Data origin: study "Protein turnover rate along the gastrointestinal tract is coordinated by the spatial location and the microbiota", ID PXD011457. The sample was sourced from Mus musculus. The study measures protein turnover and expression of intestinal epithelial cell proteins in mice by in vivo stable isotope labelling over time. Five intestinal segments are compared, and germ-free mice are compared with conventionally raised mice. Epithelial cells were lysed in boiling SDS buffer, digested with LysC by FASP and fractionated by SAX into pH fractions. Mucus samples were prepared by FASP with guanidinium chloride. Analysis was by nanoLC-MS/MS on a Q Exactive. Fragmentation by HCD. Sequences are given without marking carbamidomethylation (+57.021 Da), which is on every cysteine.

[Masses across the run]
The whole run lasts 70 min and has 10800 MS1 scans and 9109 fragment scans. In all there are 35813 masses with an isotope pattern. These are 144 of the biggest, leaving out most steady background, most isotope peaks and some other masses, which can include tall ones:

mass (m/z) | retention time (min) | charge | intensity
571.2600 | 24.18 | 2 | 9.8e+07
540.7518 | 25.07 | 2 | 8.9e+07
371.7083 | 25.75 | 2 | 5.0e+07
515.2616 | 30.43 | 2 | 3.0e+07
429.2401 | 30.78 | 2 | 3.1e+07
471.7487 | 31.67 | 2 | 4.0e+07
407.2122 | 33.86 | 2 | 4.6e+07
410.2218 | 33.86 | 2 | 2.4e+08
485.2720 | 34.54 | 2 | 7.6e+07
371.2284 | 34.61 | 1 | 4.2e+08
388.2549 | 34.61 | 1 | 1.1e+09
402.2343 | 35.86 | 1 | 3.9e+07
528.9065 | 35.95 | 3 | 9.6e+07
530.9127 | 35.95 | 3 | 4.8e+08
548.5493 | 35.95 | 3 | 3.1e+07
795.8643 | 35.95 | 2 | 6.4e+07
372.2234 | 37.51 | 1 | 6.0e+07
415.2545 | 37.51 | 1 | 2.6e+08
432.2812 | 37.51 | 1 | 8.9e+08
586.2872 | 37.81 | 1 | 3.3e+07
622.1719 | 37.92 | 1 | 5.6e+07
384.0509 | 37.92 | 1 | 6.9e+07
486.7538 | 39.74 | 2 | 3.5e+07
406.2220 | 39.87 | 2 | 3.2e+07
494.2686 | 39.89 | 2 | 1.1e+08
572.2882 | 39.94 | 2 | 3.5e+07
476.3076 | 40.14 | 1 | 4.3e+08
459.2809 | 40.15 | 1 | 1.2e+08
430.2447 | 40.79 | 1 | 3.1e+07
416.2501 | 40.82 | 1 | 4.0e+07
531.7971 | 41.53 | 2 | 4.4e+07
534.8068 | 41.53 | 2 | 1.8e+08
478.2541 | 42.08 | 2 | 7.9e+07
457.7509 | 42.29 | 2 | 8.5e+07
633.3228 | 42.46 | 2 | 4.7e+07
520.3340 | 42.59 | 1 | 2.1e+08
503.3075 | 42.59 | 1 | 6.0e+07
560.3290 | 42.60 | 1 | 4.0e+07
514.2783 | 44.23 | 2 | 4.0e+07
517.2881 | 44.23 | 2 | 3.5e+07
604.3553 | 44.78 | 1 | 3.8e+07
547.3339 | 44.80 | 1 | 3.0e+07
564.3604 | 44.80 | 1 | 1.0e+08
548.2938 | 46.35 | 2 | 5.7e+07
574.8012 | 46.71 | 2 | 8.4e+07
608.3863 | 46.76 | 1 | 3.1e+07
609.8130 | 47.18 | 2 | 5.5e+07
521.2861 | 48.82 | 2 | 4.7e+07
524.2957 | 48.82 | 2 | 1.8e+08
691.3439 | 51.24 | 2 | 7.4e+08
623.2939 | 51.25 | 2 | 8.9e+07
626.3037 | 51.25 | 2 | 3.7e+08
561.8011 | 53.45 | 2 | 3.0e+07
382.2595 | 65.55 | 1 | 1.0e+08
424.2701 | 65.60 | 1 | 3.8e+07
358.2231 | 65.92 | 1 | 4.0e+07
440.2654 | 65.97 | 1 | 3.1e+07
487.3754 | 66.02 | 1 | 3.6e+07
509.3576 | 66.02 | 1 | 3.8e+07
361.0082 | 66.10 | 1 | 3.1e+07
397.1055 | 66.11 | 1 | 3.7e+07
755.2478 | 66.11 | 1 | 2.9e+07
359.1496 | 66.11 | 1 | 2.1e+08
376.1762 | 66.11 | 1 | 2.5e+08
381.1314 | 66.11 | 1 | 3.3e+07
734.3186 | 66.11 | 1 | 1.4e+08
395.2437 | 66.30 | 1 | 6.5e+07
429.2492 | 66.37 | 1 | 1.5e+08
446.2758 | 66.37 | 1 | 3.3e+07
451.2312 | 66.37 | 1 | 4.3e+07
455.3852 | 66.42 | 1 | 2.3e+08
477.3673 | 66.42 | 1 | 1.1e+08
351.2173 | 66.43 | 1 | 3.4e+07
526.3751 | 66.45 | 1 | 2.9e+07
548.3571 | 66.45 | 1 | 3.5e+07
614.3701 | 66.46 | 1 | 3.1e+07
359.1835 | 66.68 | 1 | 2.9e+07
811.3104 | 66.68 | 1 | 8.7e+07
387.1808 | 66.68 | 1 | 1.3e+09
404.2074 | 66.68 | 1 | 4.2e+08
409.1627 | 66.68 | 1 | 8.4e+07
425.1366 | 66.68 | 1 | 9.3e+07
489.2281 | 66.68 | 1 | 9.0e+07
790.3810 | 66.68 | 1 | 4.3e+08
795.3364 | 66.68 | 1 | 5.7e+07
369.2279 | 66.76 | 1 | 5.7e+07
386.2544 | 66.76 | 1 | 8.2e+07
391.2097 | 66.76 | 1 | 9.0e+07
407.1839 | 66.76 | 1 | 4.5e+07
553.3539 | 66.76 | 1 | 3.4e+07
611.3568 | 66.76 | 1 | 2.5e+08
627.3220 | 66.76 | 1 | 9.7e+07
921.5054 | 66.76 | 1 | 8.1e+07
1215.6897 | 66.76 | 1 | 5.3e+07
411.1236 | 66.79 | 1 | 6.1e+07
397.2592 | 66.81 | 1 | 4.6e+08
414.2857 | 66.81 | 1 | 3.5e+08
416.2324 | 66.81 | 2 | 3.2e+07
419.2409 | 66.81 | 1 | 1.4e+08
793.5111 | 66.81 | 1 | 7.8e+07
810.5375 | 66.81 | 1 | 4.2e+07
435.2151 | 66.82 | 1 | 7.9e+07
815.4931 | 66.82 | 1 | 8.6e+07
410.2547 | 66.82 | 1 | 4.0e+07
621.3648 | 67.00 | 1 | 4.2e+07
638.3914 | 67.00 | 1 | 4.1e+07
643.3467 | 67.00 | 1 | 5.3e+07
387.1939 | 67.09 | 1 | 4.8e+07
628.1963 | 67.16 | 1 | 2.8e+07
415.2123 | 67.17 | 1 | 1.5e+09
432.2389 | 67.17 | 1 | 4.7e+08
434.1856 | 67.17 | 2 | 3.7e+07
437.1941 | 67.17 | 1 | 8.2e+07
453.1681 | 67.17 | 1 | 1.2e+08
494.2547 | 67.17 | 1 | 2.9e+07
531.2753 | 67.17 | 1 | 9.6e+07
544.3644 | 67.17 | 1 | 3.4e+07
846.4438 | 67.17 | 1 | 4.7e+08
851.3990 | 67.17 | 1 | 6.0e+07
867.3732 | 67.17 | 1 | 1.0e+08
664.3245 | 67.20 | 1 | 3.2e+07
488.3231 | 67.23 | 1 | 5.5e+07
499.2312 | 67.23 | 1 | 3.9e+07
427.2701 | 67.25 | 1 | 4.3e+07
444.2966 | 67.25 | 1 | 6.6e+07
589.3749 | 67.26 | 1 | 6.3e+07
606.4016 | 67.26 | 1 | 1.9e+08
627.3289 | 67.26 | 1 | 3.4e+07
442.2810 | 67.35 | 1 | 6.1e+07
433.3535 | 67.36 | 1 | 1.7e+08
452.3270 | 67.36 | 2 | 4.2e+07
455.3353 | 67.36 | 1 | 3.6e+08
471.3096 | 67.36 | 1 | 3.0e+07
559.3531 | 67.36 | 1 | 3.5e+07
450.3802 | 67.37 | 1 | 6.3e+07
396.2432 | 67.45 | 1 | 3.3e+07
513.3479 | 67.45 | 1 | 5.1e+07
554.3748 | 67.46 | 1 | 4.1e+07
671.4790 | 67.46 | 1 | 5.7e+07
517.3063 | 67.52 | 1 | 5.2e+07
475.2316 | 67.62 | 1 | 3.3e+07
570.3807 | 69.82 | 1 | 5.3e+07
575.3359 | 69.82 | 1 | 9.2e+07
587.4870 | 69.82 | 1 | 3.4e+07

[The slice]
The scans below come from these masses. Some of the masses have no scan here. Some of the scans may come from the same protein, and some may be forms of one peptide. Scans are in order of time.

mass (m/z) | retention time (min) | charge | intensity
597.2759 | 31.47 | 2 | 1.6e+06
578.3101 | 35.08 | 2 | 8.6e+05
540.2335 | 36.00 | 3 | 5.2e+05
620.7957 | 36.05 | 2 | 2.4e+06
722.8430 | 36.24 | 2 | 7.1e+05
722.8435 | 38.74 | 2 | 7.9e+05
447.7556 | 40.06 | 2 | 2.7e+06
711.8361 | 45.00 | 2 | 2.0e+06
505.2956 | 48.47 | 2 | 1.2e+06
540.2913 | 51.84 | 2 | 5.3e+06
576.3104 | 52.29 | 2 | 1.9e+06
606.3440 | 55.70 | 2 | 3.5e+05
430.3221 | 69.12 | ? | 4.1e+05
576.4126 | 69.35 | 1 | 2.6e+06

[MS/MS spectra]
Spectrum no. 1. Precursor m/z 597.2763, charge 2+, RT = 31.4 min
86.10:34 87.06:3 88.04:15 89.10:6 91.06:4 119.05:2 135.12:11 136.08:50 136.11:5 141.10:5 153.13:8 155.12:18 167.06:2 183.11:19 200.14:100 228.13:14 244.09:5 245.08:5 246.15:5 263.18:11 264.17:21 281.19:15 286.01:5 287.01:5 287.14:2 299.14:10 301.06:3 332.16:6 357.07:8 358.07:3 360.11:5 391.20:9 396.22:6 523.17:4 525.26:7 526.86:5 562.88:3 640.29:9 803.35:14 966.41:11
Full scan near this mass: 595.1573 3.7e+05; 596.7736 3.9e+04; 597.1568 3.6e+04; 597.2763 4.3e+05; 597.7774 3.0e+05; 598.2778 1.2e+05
Candidate peptides:
1) NLYYDEDQK[+6.0201]	0.99
Source protein: Carbonic anhydrase 4 (Ca4, Q64444)
Peak annotations: a2 = 200.14; imm. Y = 136.08; imm. L/I = 86.10; y2-17 = 264.17; y2 = 281.19; imm. D = 88.04; y6 = 803.35; b2 = 228.13; y2-18 = 263.18; y1-18 = 135.12; y7 = 966.41; y5 = 640.29; b3 = 391.20; y1 = 153.13; y4 = 525.26; y3 = 396.22; int DE = 245.08; int DQ = 244.09; int DED = 360.11; y1-17 = 136.11; int YDED = 523.17; a1 = 87.06

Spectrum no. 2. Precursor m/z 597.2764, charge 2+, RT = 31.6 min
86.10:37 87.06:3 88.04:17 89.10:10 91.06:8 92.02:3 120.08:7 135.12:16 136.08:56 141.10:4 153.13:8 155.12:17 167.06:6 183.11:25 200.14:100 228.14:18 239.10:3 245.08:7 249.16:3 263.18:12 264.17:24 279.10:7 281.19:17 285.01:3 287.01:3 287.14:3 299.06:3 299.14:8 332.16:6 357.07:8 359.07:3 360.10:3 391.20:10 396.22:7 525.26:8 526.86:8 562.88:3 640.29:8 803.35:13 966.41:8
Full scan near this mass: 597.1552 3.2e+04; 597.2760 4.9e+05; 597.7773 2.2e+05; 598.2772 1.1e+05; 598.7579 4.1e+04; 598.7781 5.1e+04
Same precursor as scan 1 and at about the same time. Shared peaks include that scan's b3, y1, y2, y3, y4, y5, y6 and y7.
Candidate peptides:
1) NLYYDEDQK[+6.0201]	0.99
Source protein: Carbonic anhydrase 4 (Ca4, Q64444)
Peak annotations: a2 = 200.14; imm. Y = 136.08; imm. L/I = 86.10; y2-17 = 264.17; b2 = 228.14; imm. D = 88.04; y2 = 281.19; y1-18 = 135.12; y6 = 803.35; y2-18 = 263.18; b3 = 391.20; y5 = 640.29; y4 = 525.26; y1 = 153.13; y7 = 966.41; int YD = 279.10; y3 = 396.22; int DE = 245.08; a1 = 87.06; int DED = 360.10

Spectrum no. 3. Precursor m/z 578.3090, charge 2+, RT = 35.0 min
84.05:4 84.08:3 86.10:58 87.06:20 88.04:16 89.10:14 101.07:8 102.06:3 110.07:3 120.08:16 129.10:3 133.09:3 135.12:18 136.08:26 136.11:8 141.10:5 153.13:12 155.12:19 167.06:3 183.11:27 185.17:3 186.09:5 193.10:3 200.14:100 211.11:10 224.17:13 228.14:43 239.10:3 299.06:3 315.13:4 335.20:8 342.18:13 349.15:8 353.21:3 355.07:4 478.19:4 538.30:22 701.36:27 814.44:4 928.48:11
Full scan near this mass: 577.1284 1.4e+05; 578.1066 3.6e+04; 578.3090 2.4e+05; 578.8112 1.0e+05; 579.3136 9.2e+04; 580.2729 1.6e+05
Candidate peptides:
1) NLNIYGQEAK[+6.0201]	0.99
Source protein: Cadherin-related family member 2 (Cdhr2, E9Q7P9)
Peak annotations: a2 = 200.14; imm. L/I = 86.10; b2 = 228.14; y6 = 701.36; imm. Y = 136.08; y5 = 538.30; a1 = 87.06; y1-18 = 135.12; b3 = 342.18; y2 = 224.17; y1 = 153.13; y8 = 928.48; b2-17 = 211.11; y1-17 = 136.11; imm. Q = 101.07; int YGQ = 349.15; y3-18 = 335.20; int GQ = 186.09; y7 = 814.44; int GQE = 315.13; int YGQE = 478.19; imm. E-18 = 84.05; imm. E = 102.06; y3 = 353.21

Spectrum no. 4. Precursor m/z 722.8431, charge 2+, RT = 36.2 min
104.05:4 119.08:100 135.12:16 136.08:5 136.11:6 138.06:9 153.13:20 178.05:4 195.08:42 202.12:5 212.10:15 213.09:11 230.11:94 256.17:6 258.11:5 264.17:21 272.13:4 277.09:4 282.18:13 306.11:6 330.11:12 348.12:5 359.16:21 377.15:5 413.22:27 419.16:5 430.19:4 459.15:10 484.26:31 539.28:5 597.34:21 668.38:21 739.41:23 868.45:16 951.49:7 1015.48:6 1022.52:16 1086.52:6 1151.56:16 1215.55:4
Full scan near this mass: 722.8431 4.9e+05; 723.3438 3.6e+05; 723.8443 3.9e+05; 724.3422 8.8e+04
Candidate peptides:
1) TQEAM[+15.9949]EAALAMEK[+6.0201]	0.99
Source protein: Ferritin light chain 1 (Ftl1, P29391)
Peak annotations: b2 = 230.11; y4 = 484.26; y3 = 413.22; y7 = 739.41; y6 = 668.38; b3 = 359.16; y2-18 = 264.17; y5 = 597.34; y1 = 153.13; y8 = 868.45; y1-18 = 135.12; y10-64 = 1022.52; b2-18 = 212.10; y2 = 282.18; int EAM[+15.9949]-18 = 330.11; b2-17 = 213.09; y9-64 = 951.49; y10 = 1086.52; y1-17 = 136.11; int AAL = 256.17; y9 = 1015.48; int EAM[+15.9949] = 348.12; int AM[+15.9949]EA = 419.16; a2 = 202.12; int QE = 258.11; int M[+15.9949]E = 277.09; b4 = 430.19; y11 = 1215.55; imm. M = 104.05; int EAA = 272.13

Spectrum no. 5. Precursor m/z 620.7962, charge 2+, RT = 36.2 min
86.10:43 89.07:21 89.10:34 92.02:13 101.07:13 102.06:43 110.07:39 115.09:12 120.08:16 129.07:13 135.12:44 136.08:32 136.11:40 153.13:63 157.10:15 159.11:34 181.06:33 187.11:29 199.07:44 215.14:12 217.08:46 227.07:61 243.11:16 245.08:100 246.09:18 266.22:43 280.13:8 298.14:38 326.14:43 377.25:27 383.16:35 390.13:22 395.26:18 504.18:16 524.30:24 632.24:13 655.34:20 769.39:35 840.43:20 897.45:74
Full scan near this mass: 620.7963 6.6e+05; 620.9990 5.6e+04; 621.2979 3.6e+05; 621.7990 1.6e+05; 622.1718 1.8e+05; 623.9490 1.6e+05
Candidate peptides:
1) EDVGANMEEIK[+6.0201]	0.99
Source protein: Cadherin-related family member 2 (Cdhr2, E9Q7P9)
Peak annotations: b2 = 245.08; y8 = 897.45; y1 = 153.13; b2-18 = 227.07; a2 = 217.08; y1-18 = 135.12; imm. L/I = 86.10; y2 = 266.22; a1 = 102.06; b3-18 = 326.14; y1-17 = 136.11; y6 = 769.39; b4-18 = 383.16; y3-18 = 377.25; y4 = 524.30; int MEE = 390.13; y5 = 655.34; y7 = 840.43; int NM = 246.09; y3 = 395.26; int NMEE = 504.18; int GAN = 243.11; int VG = 157.10; int GA = 129.07; int GA-28 = 101.07

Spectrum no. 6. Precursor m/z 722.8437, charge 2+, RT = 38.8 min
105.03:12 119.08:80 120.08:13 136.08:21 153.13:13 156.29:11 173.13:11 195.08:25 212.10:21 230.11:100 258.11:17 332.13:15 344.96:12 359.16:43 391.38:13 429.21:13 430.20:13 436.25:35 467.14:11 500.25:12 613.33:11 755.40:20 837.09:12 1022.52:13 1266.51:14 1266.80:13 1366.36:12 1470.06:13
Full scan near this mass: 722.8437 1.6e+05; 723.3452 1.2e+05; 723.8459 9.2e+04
Same precursor as scan 4, but 3 min later. A modification may sit on another residue here, which would move the fragments between the two sites. Recurring here: scan 4's b2, b3 and y1.
Candidate peptides:
1) TQEAMEAALAM[+15.9949]EK[+6.0201]	0.99
Source protein: Ferritin light chain 1 (Ftl1, P29391)
Peak annotations: b2 = 230.11; b3 = 359.16; y4-64 = 436.25; b2-18 = 212.10; y7 = 755.40; int EAM = 332.13; y1 = 153.13; y3 = 429.21; y4 = 500.25; y5 = 613.33

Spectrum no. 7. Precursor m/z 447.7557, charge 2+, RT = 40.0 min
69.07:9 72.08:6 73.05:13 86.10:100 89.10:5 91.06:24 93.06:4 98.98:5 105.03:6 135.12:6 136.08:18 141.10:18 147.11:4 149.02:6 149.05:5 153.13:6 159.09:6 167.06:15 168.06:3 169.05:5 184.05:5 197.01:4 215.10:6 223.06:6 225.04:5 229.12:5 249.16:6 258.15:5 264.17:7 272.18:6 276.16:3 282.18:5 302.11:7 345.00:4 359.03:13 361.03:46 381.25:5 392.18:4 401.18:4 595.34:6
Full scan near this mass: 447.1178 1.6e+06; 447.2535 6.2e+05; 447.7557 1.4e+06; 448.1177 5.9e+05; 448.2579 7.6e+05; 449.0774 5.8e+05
Candidate peptides:
1) IWDVVEK[+6.0201]	0.65
Source protein: Complement C3 (C3, P01027), if the peptide is right
Peak annotations: imm. L/I = 86.10; y2-18 = 264.17; imm. W = 159.09; y1 = 153.13; y1-18 = 135.12; y5 = 595.34; imm. V = 72.08; a2 = 272.18; y2 = 282.18; y3 = 381.25; int WDV = 401.18

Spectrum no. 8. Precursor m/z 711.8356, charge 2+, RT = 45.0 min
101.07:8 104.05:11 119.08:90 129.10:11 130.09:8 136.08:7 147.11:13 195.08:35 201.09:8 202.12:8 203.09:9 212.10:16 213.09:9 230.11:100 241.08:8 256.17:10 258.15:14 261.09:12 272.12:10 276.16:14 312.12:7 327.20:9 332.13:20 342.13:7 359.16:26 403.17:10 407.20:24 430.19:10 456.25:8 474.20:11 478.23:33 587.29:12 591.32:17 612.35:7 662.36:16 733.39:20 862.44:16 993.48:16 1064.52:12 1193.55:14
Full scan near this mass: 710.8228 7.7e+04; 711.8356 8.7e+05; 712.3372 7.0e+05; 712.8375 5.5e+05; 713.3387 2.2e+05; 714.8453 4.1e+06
Compared with scan 4, this peptide measures about 22.02 Da lighter. Shared peaks include that scan's b2, b3 and b4. Moved by the same mass: scan 4's y9 to 993.48, y10 to 1064.52, y11 to 1193.55.
Candidate peptides:
1) TQEAMEAALAMEK	0.99
Source protein: Ferritin light chain 1 (Ftl1, P29391)
Peak annotations: b2 = 230.11; y4 = 478.23; b3 = 359.16; y3 = 407.20; int EAM = 332.13; y7 = 733.39; y5 = 591.32; b2-18 = 212.10; y6 = 662.36; y9 = 993.48; y8 = 862.44; y11 = 1193.55; y2-18 = 258.15; y2 = 276.16; y1 = 147.11; y10 = 1064.52; int ME = 261.09; imm. M = 104.05; y1-18 = 129.10; int AAL = 256.17; int AMEA = 403.17; b4 = 430.19; int EAA = 272.12; b2-17 = 213.09; int AALA = 327.20; int AM = 203.09; int EA = 201.09; imm. Q = 101.07; y1-17 = 130.09; a2 = 202.12; b3-17 = 342.13

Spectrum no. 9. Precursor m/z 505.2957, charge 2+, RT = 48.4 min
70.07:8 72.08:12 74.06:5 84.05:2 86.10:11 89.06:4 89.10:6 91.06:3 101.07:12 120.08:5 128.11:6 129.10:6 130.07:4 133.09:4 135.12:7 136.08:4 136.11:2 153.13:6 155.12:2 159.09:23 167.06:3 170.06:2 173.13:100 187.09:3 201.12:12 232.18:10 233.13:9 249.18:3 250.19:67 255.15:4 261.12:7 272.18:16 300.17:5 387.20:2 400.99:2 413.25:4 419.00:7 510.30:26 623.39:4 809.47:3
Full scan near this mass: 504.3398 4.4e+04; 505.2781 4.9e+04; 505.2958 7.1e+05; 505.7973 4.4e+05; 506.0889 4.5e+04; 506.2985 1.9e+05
Candidate peptides:
1) TVWIPYPK[+6.0201]	0.99
Source protein: Dipeptidyl peptidase 4 (Dpp4, P28843)
Peak annotations: a2 = 173.13; y2 = 250.19; y4 = 510.30; imm. W = 159.09; int WI-28 = 272.18; b2 = 201.12; imm. V = 72.08; imm. L/I = 86.10; y2-18 = 232.18; int PY-28 = 233.13; imm. P = 70.07; int PY = 261.12; y1-18 = 135.12; y1 = 153.13; int WI = 300.17; a1 = 74.06; y3 = 413.25; imm. Y = 136.08; y5 = 623.39; y6 = 809.47; b3 = 387.20; y1-17 = 136.11

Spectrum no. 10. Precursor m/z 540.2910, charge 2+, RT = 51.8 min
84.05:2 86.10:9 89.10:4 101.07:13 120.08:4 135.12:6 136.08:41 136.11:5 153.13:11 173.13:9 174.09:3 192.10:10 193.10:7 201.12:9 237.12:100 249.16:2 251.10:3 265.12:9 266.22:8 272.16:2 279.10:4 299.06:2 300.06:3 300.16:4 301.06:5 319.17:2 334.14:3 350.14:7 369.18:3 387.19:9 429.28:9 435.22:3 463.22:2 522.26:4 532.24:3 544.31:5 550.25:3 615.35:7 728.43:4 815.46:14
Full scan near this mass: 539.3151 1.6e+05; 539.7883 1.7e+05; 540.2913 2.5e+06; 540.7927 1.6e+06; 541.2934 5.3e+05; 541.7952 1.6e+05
Candidate peptides:
1) TYSLADYLK[+6.0201]	0.99
Source protein: Dipeptidyl peptidase 4 (Dpp4, P28843)
Peak annotations: a2 = 237.12; imm. Y = 136.08; y7 = 815.46; y1 = 153.13; imm. L/I = 86.10; int SL = 201.12; y3 = 429.28; b2 = 265.12; int SL-28 = 173.13; int SLAD = 387.19; y2 = 266.22; y5 = 615.35; int ADY = 350.14; y1-18 = 135.12; y1-17 = 136.11; y4 = 544.31; y6 = 728.43; int LAD = 300.16; int DY = 279.10; b3-18 = 334.14; int YS = 251.10; int YSLA = 435.22; int SLA = 272.16; int LADY = 463.22

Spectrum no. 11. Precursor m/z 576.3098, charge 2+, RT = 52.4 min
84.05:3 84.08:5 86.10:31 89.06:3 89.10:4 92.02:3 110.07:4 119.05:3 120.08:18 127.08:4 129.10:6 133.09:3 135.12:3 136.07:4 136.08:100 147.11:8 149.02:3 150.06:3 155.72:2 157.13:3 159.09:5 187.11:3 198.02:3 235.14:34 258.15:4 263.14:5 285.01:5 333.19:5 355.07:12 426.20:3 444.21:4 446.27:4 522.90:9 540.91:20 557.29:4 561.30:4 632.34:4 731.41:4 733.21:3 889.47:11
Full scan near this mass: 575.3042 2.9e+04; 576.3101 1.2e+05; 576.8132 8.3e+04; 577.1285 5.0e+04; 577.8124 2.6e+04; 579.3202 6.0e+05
Candidate peptides:
1) VYSAVADLWK	0.99
Source protein: Cyclic GMP-AMP phosphodiesterase SMPDL3A (Smpdl3a, P70158)
Peak annotations: imm. Y = 136.08; a2 = 235.14; imm. L/I = 86.10; y8 = 889.47; y1 = 147.11; y1-18 = 129.10; imm. W = 159.09; y2 = 333.19; imm. K-17 = 84.08; b2 = 263.14; y5 = 632.34; y3 = 446.27; y6 = 731.41; y4 = 561.30; int SAV = 258.15

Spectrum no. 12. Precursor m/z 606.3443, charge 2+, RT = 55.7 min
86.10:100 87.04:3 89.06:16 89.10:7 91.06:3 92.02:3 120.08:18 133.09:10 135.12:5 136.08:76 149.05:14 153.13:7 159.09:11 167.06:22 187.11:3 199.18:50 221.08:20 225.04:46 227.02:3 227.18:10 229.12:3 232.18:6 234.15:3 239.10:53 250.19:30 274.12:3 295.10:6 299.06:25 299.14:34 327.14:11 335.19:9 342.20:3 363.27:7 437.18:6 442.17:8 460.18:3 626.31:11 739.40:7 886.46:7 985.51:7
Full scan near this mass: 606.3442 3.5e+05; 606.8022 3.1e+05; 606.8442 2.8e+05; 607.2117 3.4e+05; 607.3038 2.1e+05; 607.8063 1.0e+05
Candidate peptides:
1) LLDASWYLPK[+6.0201]	0.55
Source protein: 3-mercaptopyruvate sulfurtransferase (Mpst, Q99J99), if the peptide is right
Peak annotations: imm. L/I = 86.10; imm. Y = 136.08; a2 = 199.18; y2 = 250.19; imm. W = 159.09; b2 = 227.18; y8 = 985.51; y1 = 153.13; y3 = 363.27; y2-18 = 232.18; int SWY = 437.18; y1-18 = 135.12; int DASW = 460.18; int SW = 274.12; int LD = 229.12; b3 = 342.20

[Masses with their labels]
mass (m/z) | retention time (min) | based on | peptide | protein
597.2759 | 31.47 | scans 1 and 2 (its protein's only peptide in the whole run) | NLYYDEDQK[+6.0201] | Ca4 (rests on one peptide)
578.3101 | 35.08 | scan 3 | NLNIYGQEAK[+6.0201] | Cdhr2
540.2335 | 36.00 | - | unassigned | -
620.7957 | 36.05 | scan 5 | EDVGANMEEIK[+6.0201] | Cdhr2
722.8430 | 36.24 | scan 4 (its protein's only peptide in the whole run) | TQEAM[+15.9949]EAALAMEK[+6.0201] | Ftl1 (rests on one peptide)
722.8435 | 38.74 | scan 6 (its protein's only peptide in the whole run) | TQEAMEAALAM[+15.9949]EK[+6.0201] | Ftl1 (rests on one peptide)
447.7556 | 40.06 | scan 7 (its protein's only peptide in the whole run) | IWDVVEK[+6.0201] (uncertain) | C3, if the peptide is right (rests on one peptide)
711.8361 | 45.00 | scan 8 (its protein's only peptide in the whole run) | TQEAMEAALAMEK | Ftl1 (rests on one peptide)
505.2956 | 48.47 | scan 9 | TVWIPYPK[+6.0201] | Dpp4
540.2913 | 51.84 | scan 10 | TYSLADYLK[+6.0201] | Dpp4
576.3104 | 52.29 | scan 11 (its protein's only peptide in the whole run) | VYSAVADLWK | Smpdl3a (rests on one peptide)
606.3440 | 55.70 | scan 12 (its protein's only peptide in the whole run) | LLDASWYLPK[+6.0201] (uncertain) | Mpst, if the peptide is right (rests on one peptide)
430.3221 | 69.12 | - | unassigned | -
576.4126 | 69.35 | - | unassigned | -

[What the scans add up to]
- Scans 3 and 5: 2 peptides of Cadherin-related family member 2 (Cdhr2, E9Q7P9). These scans cover residues 325-334 and 1056-1066 of its 1308 residues.
- Scans 9 and 10: 2 peptides of Dipeptidyl peptidase 4 (Dpp4, P28843). These scans cover residues 40-48 and 245-252 of its 760 residues.